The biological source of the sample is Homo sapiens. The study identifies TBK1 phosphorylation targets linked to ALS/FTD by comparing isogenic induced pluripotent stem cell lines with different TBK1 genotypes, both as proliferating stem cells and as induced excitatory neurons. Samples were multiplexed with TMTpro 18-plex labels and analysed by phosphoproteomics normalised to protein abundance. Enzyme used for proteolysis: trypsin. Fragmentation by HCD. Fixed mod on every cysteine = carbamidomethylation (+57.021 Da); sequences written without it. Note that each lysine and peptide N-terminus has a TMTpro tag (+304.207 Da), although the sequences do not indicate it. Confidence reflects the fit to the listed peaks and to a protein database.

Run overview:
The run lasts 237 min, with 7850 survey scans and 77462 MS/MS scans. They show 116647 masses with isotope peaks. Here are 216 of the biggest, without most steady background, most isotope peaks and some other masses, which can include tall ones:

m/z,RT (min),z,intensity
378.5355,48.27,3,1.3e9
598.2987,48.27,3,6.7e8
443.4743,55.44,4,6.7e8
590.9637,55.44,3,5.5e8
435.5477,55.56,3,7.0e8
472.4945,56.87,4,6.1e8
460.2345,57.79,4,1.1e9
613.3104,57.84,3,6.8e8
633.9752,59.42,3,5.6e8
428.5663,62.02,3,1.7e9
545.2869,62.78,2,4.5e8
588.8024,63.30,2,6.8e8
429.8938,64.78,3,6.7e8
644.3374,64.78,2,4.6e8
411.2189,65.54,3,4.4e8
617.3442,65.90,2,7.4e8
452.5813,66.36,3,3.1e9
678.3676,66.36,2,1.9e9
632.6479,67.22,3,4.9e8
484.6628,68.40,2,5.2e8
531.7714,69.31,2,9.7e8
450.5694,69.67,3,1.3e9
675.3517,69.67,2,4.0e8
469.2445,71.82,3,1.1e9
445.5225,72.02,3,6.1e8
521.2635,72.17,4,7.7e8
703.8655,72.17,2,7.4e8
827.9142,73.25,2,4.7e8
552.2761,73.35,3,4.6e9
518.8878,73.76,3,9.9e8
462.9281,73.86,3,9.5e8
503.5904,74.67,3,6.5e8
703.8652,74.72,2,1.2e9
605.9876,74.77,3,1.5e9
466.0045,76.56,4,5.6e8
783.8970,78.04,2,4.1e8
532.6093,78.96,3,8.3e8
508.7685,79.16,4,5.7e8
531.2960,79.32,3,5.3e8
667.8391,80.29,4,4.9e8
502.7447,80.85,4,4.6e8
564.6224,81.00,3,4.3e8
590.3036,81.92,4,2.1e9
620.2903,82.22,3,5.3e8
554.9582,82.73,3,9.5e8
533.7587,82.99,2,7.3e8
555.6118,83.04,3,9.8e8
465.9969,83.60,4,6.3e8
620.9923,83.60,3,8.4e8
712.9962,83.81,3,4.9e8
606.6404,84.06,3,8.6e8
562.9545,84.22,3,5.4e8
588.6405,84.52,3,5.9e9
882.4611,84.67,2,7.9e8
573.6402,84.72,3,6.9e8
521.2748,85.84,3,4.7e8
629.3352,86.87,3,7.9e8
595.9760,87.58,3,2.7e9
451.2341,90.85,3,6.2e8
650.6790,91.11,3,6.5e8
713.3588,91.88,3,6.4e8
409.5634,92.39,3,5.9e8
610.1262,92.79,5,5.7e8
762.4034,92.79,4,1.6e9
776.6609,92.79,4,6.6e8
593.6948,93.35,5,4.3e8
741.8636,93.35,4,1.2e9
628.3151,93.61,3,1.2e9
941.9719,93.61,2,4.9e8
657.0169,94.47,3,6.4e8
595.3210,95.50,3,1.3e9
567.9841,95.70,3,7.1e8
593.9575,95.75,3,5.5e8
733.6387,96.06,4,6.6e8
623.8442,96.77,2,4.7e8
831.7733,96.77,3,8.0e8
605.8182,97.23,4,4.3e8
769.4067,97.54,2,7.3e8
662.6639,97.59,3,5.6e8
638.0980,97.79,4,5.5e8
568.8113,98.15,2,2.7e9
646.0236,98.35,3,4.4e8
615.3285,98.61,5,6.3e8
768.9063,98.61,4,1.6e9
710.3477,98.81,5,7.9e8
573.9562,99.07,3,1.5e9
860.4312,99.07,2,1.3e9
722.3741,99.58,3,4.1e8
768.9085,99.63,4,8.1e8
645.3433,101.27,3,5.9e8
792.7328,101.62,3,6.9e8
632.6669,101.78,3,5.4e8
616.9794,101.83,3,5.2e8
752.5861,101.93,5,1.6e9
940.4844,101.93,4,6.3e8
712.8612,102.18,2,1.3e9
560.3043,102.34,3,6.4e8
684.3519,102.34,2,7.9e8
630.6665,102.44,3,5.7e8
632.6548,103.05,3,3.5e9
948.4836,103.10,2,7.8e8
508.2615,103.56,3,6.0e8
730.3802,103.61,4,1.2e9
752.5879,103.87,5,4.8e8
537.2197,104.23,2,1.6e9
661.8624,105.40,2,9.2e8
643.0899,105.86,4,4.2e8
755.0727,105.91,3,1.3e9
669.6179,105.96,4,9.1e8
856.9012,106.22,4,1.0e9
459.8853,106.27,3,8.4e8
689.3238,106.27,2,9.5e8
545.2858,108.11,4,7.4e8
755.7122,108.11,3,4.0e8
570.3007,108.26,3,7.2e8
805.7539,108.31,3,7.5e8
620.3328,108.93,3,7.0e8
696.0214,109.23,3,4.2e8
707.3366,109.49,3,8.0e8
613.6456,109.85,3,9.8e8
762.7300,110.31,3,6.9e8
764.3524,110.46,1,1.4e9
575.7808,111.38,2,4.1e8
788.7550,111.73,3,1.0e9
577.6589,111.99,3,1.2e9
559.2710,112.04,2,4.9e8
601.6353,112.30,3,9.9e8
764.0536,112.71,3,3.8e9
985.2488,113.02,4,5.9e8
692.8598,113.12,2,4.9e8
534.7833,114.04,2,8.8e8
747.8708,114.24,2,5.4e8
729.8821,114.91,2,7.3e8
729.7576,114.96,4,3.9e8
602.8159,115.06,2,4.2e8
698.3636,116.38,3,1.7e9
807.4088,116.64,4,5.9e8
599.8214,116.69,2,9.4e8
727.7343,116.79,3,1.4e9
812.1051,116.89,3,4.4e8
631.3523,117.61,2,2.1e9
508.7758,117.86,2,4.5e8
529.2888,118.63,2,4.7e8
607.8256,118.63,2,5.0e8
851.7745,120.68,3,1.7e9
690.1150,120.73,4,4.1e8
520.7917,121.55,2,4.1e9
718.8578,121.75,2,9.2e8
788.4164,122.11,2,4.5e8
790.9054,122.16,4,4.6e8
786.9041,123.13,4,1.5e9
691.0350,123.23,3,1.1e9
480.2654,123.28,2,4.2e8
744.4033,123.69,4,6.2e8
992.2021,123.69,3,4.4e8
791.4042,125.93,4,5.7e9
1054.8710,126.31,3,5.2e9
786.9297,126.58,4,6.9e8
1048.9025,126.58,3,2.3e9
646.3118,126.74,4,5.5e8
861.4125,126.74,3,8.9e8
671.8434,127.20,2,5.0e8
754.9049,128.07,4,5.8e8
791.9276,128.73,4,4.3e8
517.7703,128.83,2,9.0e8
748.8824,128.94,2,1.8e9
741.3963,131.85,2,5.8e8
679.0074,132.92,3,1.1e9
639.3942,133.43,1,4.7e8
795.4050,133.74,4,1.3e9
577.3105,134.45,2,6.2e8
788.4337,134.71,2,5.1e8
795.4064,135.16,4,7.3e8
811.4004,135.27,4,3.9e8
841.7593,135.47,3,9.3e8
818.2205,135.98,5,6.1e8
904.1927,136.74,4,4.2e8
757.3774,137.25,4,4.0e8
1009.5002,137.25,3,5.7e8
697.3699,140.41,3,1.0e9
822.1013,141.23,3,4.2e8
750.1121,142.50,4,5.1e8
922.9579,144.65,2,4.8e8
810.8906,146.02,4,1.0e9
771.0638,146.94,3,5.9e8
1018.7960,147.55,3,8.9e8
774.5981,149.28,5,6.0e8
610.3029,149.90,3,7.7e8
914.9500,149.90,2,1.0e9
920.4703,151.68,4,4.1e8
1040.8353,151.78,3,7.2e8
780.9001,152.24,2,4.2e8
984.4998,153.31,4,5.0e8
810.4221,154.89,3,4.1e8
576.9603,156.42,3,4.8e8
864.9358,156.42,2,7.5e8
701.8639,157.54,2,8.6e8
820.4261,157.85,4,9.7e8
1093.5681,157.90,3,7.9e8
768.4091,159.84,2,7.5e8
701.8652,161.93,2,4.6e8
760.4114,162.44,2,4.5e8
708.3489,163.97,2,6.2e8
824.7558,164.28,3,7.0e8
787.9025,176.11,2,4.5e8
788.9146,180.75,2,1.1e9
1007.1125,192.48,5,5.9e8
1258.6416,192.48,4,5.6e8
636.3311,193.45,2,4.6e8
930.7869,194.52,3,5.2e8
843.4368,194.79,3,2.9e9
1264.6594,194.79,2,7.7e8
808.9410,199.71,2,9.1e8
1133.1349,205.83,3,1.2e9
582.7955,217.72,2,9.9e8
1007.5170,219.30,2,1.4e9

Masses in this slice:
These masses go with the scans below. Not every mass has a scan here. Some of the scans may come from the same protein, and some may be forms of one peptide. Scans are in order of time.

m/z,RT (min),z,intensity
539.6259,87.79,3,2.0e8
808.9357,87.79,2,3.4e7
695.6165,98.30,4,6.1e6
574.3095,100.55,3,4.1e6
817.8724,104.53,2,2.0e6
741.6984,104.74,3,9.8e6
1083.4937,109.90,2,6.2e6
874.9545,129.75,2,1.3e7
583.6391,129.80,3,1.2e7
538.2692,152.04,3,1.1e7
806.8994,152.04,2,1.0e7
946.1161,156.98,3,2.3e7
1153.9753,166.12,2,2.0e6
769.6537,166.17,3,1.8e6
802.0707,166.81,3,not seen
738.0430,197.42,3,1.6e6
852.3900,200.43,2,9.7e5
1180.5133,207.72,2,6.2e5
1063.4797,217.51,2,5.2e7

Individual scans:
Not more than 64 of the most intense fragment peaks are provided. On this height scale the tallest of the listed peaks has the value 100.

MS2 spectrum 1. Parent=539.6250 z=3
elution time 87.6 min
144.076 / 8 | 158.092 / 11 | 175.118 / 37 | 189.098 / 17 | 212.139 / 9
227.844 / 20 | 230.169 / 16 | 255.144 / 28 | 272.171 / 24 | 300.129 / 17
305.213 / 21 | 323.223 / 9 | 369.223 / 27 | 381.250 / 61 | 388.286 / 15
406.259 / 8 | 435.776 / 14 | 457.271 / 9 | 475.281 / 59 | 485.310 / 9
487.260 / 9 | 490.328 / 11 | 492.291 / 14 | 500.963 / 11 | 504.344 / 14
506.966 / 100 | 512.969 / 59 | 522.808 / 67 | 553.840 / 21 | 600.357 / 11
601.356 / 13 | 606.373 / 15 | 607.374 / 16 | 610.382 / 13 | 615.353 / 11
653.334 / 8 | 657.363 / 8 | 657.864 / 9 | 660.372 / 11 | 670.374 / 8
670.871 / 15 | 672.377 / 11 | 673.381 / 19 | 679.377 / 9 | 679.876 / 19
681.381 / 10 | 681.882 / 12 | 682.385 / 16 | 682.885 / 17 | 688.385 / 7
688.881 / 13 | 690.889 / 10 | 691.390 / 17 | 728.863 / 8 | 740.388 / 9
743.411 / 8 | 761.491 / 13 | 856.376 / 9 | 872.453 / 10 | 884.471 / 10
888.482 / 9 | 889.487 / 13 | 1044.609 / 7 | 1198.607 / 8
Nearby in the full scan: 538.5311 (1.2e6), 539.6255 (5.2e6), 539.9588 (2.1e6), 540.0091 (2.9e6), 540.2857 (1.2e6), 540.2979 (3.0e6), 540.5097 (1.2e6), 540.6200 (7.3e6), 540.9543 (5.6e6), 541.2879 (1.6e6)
Interpretation: TS[Phospho]PADGKPR
Estimated confidence: 98%
Competing matches: none found
Protein: Isoform 3 of Ankyrin-3 (ANK3, Q12955-5) (or a close relative)
Peaks accounted for: y1-NH3 (158.092), y1 (175.118), y2-NH3 (255.144), y2 (272.171), intact tag (305.213), y4^2+ (381.250), b1 (406.259), b2-H3PO4 (475.281), prec-H3PO4^3+ (506.966), y7^2+ (522.808), y4 (761.491), b5 (856.376), y7 (1044.609)

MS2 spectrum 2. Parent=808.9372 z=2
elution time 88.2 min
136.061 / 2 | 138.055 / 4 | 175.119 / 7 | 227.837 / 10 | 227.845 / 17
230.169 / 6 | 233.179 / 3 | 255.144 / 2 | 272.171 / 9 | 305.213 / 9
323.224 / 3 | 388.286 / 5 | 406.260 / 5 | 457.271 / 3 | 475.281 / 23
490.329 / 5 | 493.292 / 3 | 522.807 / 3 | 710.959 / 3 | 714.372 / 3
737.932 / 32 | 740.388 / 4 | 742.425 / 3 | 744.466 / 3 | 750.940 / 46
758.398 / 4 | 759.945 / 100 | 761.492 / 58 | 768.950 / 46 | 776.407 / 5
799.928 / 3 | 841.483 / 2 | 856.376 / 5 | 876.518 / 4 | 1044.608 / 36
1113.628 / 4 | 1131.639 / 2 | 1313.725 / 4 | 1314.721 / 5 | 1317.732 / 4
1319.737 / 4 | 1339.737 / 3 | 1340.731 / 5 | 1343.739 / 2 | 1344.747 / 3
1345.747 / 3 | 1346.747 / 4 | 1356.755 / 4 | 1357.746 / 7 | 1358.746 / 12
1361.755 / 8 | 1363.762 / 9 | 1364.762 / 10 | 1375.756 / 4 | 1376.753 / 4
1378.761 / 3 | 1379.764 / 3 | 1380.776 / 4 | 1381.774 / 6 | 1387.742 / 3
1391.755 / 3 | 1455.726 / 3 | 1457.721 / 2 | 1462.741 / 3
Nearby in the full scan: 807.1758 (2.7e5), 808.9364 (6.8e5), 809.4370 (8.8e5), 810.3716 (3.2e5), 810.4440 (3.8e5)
Same neutral mass as scan 1, at another charge. Recurring here: scan 1's b1, b5, y1, y2, y4, y7 and y7^2+.
Interpretation: TS[Phospho]PADGKPR
Estimated confidence: 98%
Competing matches: none found
Protein: Isoform 3 of Ankyrin-3 (ANK3, Q12955-5) (or a close relative)
Peaks accounted for: y1 (175.119), y2-NH3 (255.144), y2 (272.171), intact tag (305.213), b1 (406.260), b2-H3PO4 (475.281), internal GK (490.329), y7^2+ (522.807), y4-NH3 (744.466), b5-H3PO4 (758.398), prec-H3PO4^2+ (759.945), y4 (761.492), prec-H2O^2+ (799.928), b5 (856.376), y5 (876.518), y7 (1044.608), y8-H3PO4 (1113.628)

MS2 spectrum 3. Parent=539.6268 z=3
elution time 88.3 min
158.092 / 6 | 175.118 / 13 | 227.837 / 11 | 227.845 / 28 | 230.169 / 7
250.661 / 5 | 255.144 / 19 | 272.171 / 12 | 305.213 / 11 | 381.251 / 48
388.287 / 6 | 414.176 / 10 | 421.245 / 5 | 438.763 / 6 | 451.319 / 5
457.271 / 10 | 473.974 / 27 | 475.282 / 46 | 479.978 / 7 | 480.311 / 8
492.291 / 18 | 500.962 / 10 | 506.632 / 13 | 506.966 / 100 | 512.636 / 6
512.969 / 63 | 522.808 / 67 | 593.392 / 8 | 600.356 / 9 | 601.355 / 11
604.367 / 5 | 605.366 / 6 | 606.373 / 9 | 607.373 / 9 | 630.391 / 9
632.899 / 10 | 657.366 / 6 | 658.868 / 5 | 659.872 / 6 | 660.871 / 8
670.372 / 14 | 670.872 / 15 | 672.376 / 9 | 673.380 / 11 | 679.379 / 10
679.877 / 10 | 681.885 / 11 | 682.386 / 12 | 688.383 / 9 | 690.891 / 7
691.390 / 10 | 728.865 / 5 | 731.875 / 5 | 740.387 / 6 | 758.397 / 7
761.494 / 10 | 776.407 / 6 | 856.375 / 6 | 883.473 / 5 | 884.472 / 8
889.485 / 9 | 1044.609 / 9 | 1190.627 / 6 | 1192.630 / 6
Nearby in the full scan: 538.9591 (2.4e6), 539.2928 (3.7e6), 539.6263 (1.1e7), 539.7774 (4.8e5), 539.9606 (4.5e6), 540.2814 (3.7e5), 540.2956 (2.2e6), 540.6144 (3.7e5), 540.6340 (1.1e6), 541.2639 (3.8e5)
Same neutral mass as scan 2, at another charge and at about the same time. The peaks in common include that scan's b5, y1, y2, y4, y7 and y7^2+.
Interpretation: TS[Phospho]PADGKPR
Estimated confidence: 85%
Competing matches: T[Phospho]SPADGKPR 10%
Same sequence; the site is what is uncertain.
Protein: Isoform 3 of Ankyrin-3 (ANK3, Q12955-5) (or a close relative)
Peaks accounted for (best match): y1-NH3 (158.092), y1 (175.118), y2-NH3 (255.144), y2 (272.171), intact tag (305.213), y4^2+ (381.251), y5^2+ (438.763), b2-H3PO4 (475.282), prec-H3PO4^3+ (506.966), y7^2+ (522.808), b5-H3PO4 (758.397), y4 (761.494), b5 (856.375), y7 (1044.609)

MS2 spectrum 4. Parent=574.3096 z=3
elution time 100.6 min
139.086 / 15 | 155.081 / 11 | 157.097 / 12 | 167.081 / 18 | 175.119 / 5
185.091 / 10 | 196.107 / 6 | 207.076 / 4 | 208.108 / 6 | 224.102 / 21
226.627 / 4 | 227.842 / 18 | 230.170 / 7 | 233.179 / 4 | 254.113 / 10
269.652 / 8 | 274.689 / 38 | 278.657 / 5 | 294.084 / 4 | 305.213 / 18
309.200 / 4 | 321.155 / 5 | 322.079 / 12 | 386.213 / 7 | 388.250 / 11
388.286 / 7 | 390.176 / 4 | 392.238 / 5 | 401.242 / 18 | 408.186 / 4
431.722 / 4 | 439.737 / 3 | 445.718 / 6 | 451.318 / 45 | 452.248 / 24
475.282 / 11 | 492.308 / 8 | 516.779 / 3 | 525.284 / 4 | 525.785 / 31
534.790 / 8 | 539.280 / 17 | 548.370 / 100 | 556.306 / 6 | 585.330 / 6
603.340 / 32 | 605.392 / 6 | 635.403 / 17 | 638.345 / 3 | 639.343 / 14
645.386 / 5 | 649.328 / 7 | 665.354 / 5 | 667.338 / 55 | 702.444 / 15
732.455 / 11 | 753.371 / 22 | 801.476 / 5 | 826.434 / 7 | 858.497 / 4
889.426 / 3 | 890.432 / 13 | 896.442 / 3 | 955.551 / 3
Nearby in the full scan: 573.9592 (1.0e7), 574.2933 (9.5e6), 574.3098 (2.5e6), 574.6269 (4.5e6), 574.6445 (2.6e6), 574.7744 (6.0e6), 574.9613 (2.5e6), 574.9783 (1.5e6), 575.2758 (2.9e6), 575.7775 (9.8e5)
Interpretation: GFEDHEPGPK
Estimated confidence: 99%
Competing matches: none found
Protein: Zinc finger CCCH domain-containing protein 10 (ZC3H10, Q96K80)
Peaks accounted for: y2^2+ (274.689), intact tag (305.213), b5^2+ (445.718), y1 (451.318), y2 (548.370), y3 (605.392), b3 (638.345), y4 (702.444), b4 (753.371), b5 (890.432)

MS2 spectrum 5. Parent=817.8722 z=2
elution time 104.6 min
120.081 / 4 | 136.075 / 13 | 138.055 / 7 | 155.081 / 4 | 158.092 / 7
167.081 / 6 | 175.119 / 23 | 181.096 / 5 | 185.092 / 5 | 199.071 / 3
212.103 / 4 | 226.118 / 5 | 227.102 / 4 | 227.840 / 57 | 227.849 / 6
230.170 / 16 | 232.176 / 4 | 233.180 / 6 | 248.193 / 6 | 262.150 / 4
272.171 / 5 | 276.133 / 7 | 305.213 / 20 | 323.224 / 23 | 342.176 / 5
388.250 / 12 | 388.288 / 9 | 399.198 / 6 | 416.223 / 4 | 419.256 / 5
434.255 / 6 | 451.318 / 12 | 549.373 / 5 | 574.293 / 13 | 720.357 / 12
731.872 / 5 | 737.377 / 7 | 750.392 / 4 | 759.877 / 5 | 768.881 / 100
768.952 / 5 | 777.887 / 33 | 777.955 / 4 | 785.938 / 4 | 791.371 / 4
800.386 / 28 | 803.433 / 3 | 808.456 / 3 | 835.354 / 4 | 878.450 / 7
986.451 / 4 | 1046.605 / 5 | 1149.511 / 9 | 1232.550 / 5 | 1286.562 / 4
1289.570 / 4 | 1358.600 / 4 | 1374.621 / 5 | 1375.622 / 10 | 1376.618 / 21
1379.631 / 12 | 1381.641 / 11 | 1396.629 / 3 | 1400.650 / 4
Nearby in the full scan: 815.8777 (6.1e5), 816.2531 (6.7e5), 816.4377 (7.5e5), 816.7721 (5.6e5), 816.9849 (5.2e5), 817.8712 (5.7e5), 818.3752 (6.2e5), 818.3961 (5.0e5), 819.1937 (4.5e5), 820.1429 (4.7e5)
Interpretation: T[Phospho]YGEPESAGPSR
Estimated confidence: 99%
Competing matches: none found
Protein: Emerin (EMD, P50402)
Peaks accounted for: Imm-Y (136.075), y1-NH3 (158.092), y1 (175.119), internal AGP (226.118), y2 (262.150), intact tag (305.213), y3-NH3 (342.176), y4-NH3 (399.198), y4 (416.223), y6 (574.293), b4-H3PO4 (737.377), prec-H3PO4^2+ (768.881), y8 (800.386), b4 (835.354), y10 (986.451), y11 (1149.511)

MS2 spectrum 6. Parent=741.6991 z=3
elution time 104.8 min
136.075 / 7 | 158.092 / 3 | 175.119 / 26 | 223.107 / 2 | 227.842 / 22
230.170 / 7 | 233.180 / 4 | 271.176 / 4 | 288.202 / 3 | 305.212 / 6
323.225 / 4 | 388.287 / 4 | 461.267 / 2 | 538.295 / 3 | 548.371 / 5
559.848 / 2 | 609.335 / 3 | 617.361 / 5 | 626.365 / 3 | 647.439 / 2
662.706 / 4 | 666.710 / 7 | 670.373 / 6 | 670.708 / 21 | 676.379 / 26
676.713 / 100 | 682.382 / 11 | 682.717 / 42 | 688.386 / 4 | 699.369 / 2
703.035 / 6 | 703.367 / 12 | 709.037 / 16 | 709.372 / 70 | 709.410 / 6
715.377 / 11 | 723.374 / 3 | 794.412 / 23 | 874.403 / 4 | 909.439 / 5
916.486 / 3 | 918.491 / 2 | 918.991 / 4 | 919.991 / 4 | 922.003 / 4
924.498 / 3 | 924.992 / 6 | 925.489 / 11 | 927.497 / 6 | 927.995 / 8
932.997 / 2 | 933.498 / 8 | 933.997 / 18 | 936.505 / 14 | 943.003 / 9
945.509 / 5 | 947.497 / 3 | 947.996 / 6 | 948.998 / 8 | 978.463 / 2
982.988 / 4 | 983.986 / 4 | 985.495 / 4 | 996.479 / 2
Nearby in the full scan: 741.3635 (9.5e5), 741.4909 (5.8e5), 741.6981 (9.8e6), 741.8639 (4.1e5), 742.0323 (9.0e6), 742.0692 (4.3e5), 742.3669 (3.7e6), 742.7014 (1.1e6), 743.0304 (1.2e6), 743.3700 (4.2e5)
Interpretation: S[Phospho]SRKS[Phospho]DANASYLR
Estimated confidence: 60%
Competing matches: SS[Phospho]RKS[Phospho]DANASYLR 35%
Same sequence; the site is what is uncertain.
Protein: Isoform 3 of Ankyrin-3 (ANK3, Q12955-5)
Peaks accounted for (best match): Imm-Y (136.075), y1-NH3 (158.092), y1 (175.119), y2-NH3 (271.176), y2 (288.202), intact tag (305.212), b2-H3PO4 (461.267), y4 (538.295), y5 (609.335), b3-H3PO4 (617.361), prec-H3PO4^3+ (709.037), y6 (723.374), y7 (794.412), y8 (909.439), y9-H3PO4 (978.463)

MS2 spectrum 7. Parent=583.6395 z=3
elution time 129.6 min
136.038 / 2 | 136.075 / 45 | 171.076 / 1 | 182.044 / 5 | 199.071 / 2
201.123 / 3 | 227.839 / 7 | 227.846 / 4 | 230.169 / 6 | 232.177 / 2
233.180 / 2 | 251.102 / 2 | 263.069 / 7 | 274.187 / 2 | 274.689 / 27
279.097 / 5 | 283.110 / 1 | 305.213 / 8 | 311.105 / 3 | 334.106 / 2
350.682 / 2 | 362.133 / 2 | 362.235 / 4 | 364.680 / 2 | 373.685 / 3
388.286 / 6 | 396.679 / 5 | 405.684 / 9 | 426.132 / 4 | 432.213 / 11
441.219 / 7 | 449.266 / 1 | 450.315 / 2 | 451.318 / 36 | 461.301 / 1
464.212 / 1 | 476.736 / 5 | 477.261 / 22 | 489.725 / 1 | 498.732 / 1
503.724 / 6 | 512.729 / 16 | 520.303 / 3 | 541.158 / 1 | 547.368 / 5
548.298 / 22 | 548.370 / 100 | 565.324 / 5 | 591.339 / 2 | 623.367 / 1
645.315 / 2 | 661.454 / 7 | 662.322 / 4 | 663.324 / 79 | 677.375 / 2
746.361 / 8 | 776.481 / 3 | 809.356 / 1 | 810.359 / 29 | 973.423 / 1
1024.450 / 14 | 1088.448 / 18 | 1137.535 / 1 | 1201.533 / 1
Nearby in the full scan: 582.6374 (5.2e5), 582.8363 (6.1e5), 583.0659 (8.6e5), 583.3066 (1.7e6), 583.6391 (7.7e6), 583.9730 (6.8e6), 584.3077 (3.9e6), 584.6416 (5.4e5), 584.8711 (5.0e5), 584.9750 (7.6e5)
Interpretation: GDADM[Oxidation]YDLPK
Estimated confidence: 99%
Competing matches: none found
Protein: Emerin (EMD, P50402)
Peaks accounted for: Imm-Y (136.075), internal YD-CO (251.102), internal DM[Oxidation] (263.069), y2^2+ (274.689), internal YD (279.097), internal M[Oxidation]Y-CO (283.110), intact tag (305.213), internal M[Oxidation]Y (311.105), internal ADM[Oxidation] (334.106), b1 (362.235), internal DM[Oxidation]Y (426.132), a2 (449.266), y1 (451.318), b2 (477.261), a3 (520.303), internal DM[Oxidation]YD (541.158), b3 (548.298), y2 (548.370), b4-H2O (645.315), y3 (661.454), b4 (663.324), b5-CH4SO (746.361), y4 (776.481), b5 (810.359), b6 (973.423), b7-CH4SO (1024.450), b7 (1088.448), b8-CH4SO (1137.535), b8 (1201.533)

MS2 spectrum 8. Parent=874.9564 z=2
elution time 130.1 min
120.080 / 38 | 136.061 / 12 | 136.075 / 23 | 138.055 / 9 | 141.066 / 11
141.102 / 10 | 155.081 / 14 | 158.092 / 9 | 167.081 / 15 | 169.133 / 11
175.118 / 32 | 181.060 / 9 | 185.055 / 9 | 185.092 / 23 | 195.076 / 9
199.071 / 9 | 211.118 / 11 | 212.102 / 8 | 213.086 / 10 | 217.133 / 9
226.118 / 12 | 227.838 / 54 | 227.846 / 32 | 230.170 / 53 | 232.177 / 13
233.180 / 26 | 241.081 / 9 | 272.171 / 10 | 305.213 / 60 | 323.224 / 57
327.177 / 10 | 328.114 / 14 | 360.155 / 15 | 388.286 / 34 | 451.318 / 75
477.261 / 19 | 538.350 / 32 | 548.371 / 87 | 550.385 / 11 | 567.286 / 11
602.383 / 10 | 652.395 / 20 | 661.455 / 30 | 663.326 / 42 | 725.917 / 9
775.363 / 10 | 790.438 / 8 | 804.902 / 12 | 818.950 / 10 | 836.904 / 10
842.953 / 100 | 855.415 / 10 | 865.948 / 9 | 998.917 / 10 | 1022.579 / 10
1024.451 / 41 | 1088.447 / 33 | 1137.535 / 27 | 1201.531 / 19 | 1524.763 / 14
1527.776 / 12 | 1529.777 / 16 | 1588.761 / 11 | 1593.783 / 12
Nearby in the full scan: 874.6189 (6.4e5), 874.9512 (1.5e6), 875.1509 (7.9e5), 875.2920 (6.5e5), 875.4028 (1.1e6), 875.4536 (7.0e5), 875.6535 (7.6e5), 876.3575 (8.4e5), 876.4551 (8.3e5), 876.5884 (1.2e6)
The same neutral mass as scan 7, at another charge and at about the same time. Recurring here: that scan's b2, b4, b7, b8, y1, y2 and y3.
Interpretation: GDADM[Oxidation]YDLPK
Estimated confidence: 99%
Competing matches: none found
Protein: Emerin (EMD, P50402)
Peaks accounted for: Imm-Y (136.075), intact tag (305.213), y1 (451.318), b2 (477.261), y2 (548.371), y3 (661.455), b4 (663.326), prec-CH4SO^2+ (842.953), prec-H2O^2+ (865.948), y6-CH4SO (1022.579), b7-CH4SO (1024.451), b7 (1088.447), b8-CH4SO (1137.535), b8 (1201.531)

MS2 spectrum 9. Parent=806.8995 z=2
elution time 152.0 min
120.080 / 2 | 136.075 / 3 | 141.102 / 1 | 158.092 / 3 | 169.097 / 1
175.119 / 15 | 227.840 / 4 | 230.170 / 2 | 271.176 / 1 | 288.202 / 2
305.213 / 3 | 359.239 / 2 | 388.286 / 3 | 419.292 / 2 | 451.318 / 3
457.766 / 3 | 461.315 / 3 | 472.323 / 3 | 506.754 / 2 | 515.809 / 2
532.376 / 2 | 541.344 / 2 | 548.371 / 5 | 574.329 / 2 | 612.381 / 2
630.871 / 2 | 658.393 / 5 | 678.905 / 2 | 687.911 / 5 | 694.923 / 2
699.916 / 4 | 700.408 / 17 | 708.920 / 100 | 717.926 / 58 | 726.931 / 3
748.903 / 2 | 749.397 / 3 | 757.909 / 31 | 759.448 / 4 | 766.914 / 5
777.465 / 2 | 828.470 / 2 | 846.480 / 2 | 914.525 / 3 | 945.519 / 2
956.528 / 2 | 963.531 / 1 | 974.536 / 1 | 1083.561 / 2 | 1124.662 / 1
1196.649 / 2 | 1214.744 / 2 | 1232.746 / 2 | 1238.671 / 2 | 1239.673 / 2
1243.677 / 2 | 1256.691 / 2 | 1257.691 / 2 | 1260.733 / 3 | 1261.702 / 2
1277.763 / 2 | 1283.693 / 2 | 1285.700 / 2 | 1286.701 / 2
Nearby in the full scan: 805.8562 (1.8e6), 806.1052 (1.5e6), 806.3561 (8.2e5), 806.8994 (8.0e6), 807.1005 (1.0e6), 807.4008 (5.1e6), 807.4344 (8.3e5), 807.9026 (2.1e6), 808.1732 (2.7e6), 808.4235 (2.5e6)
Interpretation: RQS[Phospho]FAS[Phospho]LALR
Estimated confidence: 99%
Competing matches: none found
Protein: Isoform 3 of Ankyrin-3 (ANK3, Q12955-5) (or a close relative)
Peaks accounted for: Imm-F (120.080), y1-NH3 (158.092), y1 (175.119), y2-NH3 (271.176), y2 (288.202), intact tag (305.213), y3 (359.239), b1 (461.315), y4 (472.323), y5-H3PO4 (541.344), y6-H3PO4 (612.381), b3-H3PO4 (658.393), prec-H3PO4^2+ (757.909), y7-H3PO4 (759.448)

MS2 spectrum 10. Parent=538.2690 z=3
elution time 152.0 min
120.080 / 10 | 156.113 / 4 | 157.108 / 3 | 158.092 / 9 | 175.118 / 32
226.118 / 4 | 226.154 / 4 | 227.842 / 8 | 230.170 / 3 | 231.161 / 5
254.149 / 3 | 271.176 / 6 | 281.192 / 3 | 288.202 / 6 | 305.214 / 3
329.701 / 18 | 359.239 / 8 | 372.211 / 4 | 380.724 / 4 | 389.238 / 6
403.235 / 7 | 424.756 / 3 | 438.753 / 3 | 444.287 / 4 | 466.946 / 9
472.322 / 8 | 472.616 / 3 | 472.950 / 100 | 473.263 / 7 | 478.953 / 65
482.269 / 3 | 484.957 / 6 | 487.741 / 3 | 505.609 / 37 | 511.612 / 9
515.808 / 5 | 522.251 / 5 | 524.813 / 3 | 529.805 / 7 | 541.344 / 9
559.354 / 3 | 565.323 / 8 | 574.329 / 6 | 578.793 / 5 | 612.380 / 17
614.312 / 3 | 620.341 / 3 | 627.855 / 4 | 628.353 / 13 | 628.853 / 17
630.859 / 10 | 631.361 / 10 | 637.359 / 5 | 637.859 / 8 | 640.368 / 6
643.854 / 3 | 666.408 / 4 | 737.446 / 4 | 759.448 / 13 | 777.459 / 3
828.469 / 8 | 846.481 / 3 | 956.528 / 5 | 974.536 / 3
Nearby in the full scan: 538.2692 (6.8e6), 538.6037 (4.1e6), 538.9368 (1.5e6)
Same neutral mass as scan 9, in a different charge state and at about the same time. Shared peaks include that scan's y1, y2, y3 and y4.
Interpretation: RQS[Phospho]FAS[Phospho]LALR
Estimated confidence: 99%
Competing matches: none found
Protein: Isoform 3 of Ankyrin-3 (ANK3, Q12955-5) (or a close relative)
Peaks accounted for: Imm-F (120.080), y1-H2O (157.108), y1-NH3 (158.092), y1 (175.118), b1^2+ (231.161), y2-NH3 (271.176), y2 (288.202), intact tag (305.214), b3-H3PO4^2+ (329.701), y3 (359.239), b4-H3PO4^2+ (403.235), b5-H3PO4^2+ (438.753), y4 (472.322), b5^2+ (487.741), prec-H3PO4^3+ (505.609), b6-H3PO4^2+ (522.251), y5-H3PO4 (541.344), b7-H3PO4^2+ (578.793), y6-H3PO4 (612.380), b8-H3PO4^2+ (614.312), y7-H3PO4 (759.448)

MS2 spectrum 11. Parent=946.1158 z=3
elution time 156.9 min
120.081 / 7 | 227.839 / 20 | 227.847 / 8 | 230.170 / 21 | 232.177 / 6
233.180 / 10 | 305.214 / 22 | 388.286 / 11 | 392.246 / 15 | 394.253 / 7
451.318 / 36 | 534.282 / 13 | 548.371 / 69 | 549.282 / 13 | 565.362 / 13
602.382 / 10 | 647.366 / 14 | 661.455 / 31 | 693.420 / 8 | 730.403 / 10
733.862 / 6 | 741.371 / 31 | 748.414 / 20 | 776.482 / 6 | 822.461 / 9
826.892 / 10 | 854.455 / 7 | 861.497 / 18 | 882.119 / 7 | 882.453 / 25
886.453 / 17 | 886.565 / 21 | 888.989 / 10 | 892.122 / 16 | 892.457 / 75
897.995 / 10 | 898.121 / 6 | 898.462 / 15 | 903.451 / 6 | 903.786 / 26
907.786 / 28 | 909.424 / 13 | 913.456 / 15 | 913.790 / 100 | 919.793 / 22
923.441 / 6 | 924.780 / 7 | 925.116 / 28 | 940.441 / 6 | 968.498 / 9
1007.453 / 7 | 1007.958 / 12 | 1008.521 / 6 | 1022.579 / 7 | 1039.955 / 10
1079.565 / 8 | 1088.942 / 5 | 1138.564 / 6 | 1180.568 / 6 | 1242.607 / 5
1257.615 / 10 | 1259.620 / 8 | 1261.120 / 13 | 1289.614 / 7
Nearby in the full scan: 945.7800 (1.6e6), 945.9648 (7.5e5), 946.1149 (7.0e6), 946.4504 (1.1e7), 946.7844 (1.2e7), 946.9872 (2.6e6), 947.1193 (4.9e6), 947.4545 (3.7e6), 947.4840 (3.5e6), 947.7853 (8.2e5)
Against scan 8, the neutral mass is about 1087.43 Da heavier. The peaks in common include that scan's y1, y2 and y3.
Interpretation: SFSDLNS[Phospho]TRGDADM[Oxidation]YDLPK
Estimated confidence: 65%
Competing matches: SFSDLNST[Phospho]RGDADM[Oxidation]YDLPK 30%
Same sequence; the site is what is uncertain.
Protein: Emerin (EMD, P50402)
Peaks accounted for (best match): Imm-F (120.081), intact tag (305.214), b1 (392.246), y1 (451.318), y2 (548.371), y3 (661.455), b11-H3PO4^2+ (733.862), b4 (741.371), y4 (776.482), b13-H3PO4^2+ (826.892), b5 (854.455), prec-H3PO4^3+ (913.456), prec-CH4SO^3+ (924.780), prec-NH3^3+ (940.441), b6 (968.498), y6-CH4SO (1022.579), b8-H3PO4 (1138.564)

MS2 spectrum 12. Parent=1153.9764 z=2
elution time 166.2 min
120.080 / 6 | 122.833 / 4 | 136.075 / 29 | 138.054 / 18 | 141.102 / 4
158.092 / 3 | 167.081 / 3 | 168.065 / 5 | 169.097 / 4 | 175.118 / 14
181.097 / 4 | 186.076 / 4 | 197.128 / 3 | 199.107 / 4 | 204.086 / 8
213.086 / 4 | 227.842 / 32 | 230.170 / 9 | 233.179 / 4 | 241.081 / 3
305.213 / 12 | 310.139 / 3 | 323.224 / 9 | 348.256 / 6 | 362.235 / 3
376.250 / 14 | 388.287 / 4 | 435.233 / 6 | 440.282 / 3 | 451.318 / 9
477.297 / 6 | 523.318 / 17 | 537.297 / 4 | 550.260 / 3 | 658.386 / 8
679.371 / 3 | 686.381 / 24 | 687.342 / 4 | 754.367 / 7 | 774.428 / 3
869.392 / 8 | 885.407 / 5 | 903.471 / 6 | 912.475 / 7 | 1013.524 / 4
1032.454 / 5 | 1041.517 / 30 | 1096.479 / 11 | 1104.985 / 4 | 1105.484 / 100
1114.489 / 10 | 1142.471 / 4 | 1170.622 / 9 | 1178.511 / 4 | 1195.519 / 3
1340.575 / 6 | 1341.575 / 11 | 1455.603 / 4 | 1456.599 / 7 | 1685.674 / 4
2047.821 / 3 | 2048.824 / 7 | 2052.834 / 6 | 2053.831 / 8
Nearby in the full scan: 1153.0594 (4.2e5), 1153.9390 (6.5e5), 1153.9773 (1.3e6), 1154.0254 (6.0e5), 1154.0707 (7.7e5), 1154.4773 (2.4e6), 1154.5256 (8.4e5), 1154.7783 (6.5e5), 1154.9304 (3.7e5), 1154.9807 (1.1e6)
Interpretation: GYNDDYYEES[Phospho]YFTTR
Estimated confidence: 95%
Competing matches: none found
Protein: Emerin (EMD, P50402)
Peaks accounted for: Imm-F (120.080), Imm-Y (136.075), y1-NH3 (158.092), y1 (175.118), intact tag (305.213), b1 (362.235), y5 (687.342), b4 (754.367), b5 (869.392), y7-H3PO4 (885.407), b6 (1032.454), prec-H3PO4^2+ (1104.985), b7 (1195.519), y10-H3PO4 (1340.575), y11-H3PO4 (1455.603), y11-H3PO4 isotope (1456.599), b11-H3PO4 (1685.674)

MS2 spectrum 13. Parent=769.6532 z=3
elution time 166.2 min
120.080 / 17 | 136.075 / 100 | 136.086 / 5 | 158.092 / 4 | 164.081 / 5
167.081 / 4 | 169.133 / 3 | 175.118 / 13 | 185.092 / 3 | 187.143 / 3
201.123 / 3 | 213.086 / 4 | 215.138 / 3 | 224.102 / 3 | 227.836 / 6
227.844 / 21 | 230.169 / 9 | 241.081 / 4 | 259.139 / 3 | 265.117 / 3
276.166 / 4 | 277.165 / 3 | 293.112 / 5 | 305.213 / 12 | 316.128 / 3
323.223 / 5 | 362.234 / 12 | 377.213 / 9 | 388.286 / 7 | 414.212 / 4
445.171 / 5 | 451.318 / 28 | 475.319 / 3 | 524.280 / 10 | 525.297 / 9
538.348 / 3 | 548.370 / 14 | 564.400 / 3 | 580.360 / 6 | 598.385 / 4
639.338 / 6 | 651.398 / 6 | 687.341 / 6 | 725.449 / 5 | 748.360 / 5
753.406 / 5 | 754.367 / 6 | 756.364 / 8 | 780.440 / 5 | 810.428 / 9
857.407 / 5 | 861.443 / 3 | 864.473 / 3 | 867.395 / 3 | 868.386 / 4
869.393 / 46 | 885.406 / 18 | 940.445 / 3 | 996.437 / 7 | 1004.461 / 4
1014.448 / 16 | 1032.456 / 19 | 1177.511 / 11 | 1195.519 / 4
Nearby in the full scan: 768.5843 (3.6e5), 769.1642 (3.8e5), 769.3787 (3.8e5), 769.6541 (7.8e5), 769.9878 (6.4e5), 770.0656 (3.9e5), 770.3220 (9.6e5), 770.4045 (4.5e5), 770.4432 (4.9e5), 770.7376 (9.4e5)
The same neutral mass as scan 12, in a different charge state and at about the same time. Recurring here: scan 12's b1, b4, b5, b6, b7, y1 and y5.
Interpretation: GYNDDYYEES[Phospho]YFTTR
Estimated confidence: 99%
Competing matches: none found
Protein: Emerin (EMD, P50402)
Peaks accounted for: Imm-F (120.080), Imm-Y (136.075), y1-NH3 (158.092), y1 (175.118), y2-NH3 (259.139), internal YE-CO (265.117), y2 (276.166), internal YE (293.112), intact tag (305.213), b1 (362.234), y3 (377.213), y4 (524.280), b2 (525.297), b3 (639.338), y5 (687.341), b4 (754.367), y6-H3PO4 (756.364), b5 (869.393), y7-H3PO4 (885.406), a6 (1004.461), b6-H2O (1014.448), b6 (1032.456), b7-H2O (1177.511), b7 (1195.519)

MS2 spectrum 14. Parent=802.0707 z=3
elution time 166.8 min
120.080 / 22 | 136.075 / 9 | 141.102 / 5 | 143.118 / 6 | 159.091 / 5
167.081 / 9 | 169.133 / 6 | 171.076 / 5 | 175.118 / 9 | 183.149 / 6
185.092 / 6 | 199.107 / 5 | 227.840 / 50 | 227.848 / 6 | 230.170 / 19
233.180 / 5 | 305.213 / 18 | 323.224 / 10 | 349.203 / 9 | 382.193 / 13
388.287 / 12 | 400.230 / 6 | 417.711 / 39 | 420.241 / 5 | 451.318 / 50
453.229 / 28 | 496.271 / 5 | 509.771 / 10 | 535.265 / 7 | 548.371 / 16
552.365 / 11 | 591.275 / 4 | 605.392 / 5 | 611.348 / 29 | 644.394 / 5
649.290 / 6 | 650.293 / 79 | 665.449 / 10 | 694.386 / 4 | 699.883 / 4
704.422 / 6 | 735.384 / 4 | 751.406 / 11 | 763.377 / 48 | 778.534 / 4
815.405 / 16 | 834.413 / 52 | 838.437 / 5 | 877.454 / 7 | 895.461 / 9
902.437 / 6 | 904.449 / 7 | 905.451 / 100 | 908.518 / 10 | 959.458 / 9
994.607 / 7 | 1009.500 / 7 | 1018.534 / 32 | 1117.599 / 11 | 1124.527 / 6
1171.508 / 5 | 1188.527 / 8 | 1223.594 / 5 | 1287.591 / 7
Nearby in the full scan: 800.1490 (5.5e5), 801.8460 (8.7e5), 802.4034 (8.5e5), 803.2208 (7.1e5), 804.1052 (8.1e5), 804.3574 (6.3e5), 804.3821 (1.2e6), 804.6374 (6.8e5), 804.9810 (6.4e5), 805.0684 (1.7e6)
Interpretation: DDDIAALVVDNGSGM[Oxidation]CK
Estimated confidence: 99%
Competing matches: none found
Protein: Actin, cytoplasmic 1 (ACTB, P60709)
Peaks accounted for: intact tag (305.213), b1 (420.241), y1 (451.318), b2 (535.265), y2 (611.348), b3 (650.293), y3-CH4SO (694.386), a4 (735.384), y4-CH4SO (751.406), b4 (763.377), y4 (815.405), b5 (834.413), y5-CH4SO (838.437), a6 (877.454), y6-CH4SO (895.461), y5 (902.437), b6 (905.451), y6 (959.458), y7-CH4SO (1009.500), b7 (1018.534), b8 (1117.599), y8-CH4SO (1124.527), y8-NH3 (1171.508), y8 (1188.527), y9-CH4SO (1223.594), y9 (1287.591)

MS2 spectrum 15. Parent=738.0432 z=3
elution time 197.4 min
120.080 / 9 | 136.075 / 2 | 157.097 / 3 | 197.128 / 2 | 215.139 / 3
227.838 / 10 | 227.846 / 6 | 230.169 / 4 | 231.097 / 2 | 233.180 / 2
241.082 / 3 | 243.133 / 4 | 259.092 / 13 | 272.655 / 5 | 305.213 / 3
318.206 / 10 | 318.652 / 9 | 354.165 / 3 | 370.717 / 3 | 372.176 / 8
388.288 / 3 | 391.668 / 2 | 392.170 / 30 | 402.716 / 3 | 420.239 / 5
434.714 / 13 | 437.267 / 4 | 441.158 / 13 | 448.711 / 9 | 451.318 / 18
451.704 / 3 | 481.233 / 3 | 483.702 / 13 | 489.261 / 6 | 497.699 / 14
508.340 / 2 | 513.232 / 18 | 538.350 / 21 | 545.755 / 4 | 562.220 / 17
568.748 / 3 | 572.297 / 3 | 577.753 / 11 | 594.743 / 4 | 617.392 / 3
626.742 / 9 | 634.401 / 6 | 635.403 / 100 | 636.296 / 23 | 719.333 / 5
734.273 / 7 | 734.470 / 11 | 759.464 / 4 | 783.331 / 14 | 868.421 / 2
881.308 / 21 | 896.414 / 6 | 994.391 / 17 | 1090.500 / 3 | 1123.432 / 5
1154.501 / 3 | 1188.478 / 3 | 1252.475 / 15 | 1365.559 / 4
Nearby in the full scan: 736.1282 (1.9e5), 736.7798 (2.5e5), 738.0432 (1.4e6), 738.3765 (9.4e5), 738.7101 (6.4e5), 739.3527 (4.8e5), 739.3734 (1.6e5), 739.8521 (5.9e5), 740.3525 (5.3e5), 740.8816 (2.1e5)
Interpretation: DS[Phospho]M[Oxidation]M[Oxidation]IEELLVPSK
Estimated confidence: 99%
Competing matches: none found
Protein: Isoform 3 of Ankyrin-3 (ANK3, Q12955-5) (or a close relative)
Peaks accounted for: internal VP (197.128), internal IE-CO (215.139), internal EE-CO (231.097), internal EE-H2O (241.082), internal IE (243.133), internal EE (259.092), intact tag (305.213), y3^2+ (318.206), internal IEE-H2O (354.165), internal IEE (372.176), b1 (420.239), y1 (451.318), b2-H3PO4 (489.261), y2 (538.350), y3-H2O (617.392), y3 (635.403), b3-H3PO4 (636.296), b3 (734.273), y4 (734.470), b4-H3PO4 (783.331), b4 (881.308), b5-H3PO4 (896.414), b5 (994.391), b6 (1123.432), b7-H3PO4 (1154.501), b7-CH4SO (1188.478), b7 (1252.475), b8 (1365.559)

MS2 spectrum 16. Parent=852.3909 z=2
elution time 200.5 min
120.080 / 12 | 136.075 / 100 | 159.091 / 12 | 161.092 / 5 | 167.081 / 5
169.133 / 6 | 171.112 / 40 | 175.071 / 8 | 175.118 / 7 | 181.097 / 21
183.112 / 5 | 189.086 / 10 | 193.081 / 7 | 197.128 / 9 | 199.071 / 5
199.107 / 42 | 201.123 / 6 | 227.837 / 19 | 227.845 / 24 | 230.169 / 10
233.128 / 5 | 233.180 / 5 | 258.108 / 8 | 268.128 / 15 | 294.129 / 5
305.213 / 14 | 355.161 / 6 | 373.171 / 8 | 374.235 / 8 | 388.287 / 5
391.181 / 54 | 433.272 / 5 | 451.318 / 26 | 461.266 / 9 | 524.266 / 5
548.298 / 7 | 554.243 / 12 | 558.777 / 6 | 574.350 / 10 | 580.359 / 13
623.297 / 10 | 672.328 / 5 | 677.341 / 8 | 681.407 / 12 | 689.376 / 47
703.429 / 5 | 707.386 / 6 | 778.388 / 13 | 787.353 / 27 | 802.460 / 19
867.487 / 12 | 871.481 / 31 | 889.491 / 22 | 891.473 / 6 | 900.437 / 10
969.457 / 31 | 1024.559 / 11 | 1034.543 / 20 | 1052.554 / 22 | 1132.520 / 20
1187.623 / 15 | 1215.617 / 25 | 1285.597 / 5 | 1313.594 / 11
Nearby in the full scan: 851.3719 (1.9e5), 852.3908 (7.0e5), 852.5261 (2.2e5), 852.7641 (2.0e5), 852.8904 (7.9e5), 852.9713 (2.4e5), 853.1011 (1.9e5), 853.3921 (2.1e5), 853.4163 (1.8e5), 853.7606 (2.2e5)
Interpretation: S[Phospho]SLDLSYYPTSS
Estimated confidence: 55%
Competing matches: SS[Phospho]LDLSYYPTSS 45%
Same sequence; the site is what is uncertain.
Protein: Emerin (EMD, P50402)
Peaks accounted for (best match): Imm-Y (136.075), internal TS-CO (161.092), internal PT-CO (171.112), y2-H2O (175.071), internal PT-H2O (181.097), internal SL-H2O (183.112), internal TS (189.086), y2 (193.081), internal PT (199.107), internal SL (201.123), y3 (294.129), intact tag (305.213), y4-H2O (373.171), y4 (391.181), b2-H3PO4 (461.266), y5 (554.243), b3-H3PO4 (574.350), b3 (672.328), b4-H3PO4 (689.376), b4 (787.353), b5-H3PO4 (802.460), b6-H3PO4 (889.491), b5 (900.437), b6-H2O (969.457), b7-H3PO4 (1052.554), b7-H2O (1132.520), b8-H3PO4 (1215.617), a8 (1285.597), b8 (1313.594)

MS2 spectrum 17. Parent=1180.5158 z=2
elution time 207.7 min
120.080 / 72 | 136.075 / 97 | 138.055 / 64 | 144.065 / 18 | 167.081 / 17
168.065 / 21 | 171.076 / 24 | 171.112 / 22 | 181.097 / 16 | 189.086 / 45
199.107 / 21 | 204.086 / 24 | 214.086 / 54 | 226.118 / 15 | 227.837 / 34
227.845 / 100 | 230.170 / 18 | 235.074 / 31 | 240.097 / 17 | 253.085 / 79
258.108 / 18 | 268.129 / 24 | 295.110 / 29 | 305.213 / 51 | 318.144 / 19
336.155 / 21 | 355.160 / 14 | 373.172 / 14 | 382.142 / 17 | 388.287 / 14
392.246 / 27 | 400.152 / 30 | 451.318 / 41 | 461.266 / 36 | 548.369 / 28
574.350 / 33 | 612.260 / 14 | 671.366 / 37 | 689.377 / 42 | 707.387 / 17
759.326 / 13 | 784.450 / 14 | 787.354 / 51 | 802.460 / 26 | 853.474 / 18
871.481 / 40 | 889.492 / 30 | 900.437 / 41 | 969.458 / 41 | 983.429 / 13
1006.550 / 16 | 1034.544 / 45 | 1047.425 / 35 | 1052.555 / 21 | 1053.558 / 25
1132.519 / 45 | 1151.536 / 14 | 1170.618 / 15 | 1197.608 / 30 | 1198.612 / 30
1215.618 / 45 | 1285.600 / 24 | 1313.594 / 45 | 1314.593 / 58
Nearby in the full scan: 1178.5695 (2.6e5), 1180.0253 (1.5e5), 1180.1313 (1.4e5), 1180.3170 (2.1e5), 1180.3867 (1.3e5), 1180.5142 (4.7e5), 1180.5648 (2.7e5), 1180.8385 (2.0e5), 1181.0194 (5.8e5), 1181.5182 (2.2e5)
Interpretation: SS[Phospho]LDLSYYPTSSSTSFM[Oxidation]S
Estimated confidence: 95%
Competing matches: none found
Protein: Emerin (EMD, P50402)
Peaks accounted for: Imm-F (120.080), Imm-Y (136.075), internal PT-CO (171.112), internal PT-H2O (181.097), y2-CH4SO (189.086), internal PT (199.107), y2-H2O (235.074), y2 (253.085), internal FM[Oxidation] (295.110), intact tag (305.213), y3-CH4SO (336.155), internal PTSS (373.172), y3-H2O (382.142), b1 (392.246), y3 (400.152), b2-H3PO4 (461.266), b3-H3PO4 (574.350), b4-H3PO4 (689.377), b4 (787.354), b5-H3PO4 (802.460), b6-H3PO4 (889.492), b5 (900.437), b6-H2O (969.458), y10-CH4SO (983.429), y10 (1047.425), b7-H3PO4 (1052.555), b7-H3PO4 isotope (1053.558), b7-H2O (1132.519), b8-H3PO4 (1215.618), a8 (1285.600), b8 (1313.594), b8 isotope (1314.593)

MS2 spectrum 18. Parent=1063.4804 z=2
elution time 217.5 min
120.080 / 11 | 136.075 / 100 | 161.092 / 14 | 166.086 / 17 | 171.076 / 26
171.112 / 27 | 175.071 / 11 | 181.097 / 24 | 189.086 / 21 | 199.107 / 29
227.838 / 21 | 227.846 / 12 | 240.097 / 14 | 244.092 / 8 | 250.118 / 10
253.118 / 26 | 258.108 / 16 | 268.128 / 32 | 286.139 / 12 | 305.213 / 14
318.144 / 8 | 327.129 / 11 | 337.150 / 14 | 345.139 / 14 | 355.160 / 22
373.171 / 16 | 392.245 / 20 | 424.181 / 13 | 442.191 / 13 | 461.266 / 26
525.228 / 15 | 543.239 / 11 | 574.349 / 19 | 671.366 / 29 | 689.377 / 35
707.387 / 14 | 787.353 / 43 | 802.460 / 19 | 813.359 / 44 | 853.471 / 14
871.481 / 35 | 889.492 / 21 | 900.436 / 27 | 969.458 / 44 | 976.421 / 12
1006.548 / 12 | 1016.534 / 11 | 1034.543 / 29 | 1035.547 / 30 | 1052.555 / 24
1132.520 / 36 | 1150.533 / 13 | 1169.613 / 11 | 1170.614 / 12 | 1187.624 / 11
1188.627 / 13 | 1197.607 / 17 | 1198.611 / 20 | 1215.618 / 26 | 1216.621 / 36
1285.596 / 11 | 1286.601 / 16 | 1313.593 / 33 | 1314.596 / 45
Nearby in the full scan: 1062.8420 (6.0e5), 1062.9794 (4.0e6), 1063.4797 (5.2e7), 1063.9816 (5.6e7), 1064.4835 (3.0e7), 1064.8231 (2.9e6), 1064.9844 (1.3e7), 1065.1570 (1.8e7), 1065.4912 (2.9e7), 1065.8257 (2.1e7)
Against scan 17, this peptide measures about 234.07 Da lighter. The peaks in common include that scan's b1, b4, b5 and b8. Shifted by that mass: that scan's y3 to 166.086 (y1 here), y10 to 813.359 (y8 here).
Interpretation: SS[Phospho]LDLSYYPTSSSTSF
Estimated confidence: 90%
Competing matches: none found
Protein: Emerin (EMD, P50402)
Peaks accounted for: Imm-F (120.080), Imm-Y (136.075), internal TS-CO (161.092), y1 (166.086), internal TS-H2O (171.076), internal PT-CO (171.112), internal SS (175.071), internal PT-H2O (181.097), internal TS (189.086), internal PT (199.107), y2 (253.118), internal PTS-H2O (268.128), internal PTS (286.139), intact tag (305.213), internal PTSS (373.171), b1 (392.245), b2-H3PO4 (461.266), b3-H3PO4 (574.349), b4-H3PO4 (689.377), b4 (787.353), b5-H3PO4 (802.460), y8 (813.359), b6-H3PO4 (889.492), b5 (900.436), b6-H2O (969.458), y9 (976.421), b7-H3PO4 (1052.555), b7-H2O (1132.520), b7 (1150.533), b8-H3PO4 (1215.618), b8-H3PO4 isotope (1216.621), a8 (1285.596), a8 isotope (1286.601), b8 (1313.593), b8 isotope (1314.596)

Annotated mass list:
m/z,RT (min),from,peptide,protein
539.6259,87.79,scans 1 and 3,TS[Phospho]PADGKPR,ANK3 (or a close relative)
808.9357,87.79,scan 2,TS[Phospho]PADGKPR,ANK3 (or a close relative)
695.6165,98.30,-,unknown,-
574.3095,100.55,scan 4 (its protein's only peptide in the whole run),GFEDHEPGPK,ZC3H10 (rests on one peptide)
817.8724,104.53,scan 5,T[Phospho]YGEPESAGPSR,EMD
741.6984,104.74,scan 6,S[Phospho]SRKS[Phospho]DANASYLR (site uncertain),ANK3
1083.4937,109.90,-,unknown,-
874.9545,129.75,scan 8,GDADM[Oxidation]YDLPK,EMD
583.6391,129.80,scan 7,GDADM[Oxidation]YDLPK,EMD
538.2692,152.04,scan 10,RQS[Phospho]FAS[Phospho]LALR,ANK3 (or a close relative)
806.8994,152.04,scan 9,RQS[Phospho]FAS[Phospho]LALR,ANK3 (or a close relative)
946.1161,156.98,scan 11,SFSDLNS[Phospho]TRGDADM[Oxidation]YDLPK (site uncertain),EMD
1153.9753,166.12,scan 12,GYNDDYYEES[Phospho]YFTTR,EMD
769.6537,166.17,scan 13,GYNDDYYEES[Phospho]YFTTR,EMD
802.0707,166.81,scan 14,DDDIAALVVDNGSGM[Oxidation]CK,ACTB
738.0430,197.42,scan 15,DS[Phospho]M[Oxidation]M[Oxidation]IEELLVPSK,ANK3 (or a close relative)
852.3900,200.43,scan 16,S[Phospho]SLDLSYYPTSS (site uncertain),EMD
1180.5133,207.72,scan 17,SS[Phospho]LDLSYYPTSSSTSFM[Oxidation]S,EMD
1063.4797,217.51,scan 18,SS[Phospho]LDLSYYPTSSSTSF,EMD

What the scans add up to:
- Scans 1, 2, 3, 6, 9, 10 and 15: 4 peptides of Isoform 3 of Ankyrin-3 (ANK3, Q12955-5). These scans cover residues 29-41, 927-939, 1442-1451 and 1816-1824 of its 1861 residues. 3 of the peptides could also come from a close relative.
- Scans 5, 7, 8, 11, 12, 13, 16, 17 and 18: 7 peptides of Emerin (EMD, P50402). These scans cover residues 60-78, 89-115 and 175-192 of its 254 residues.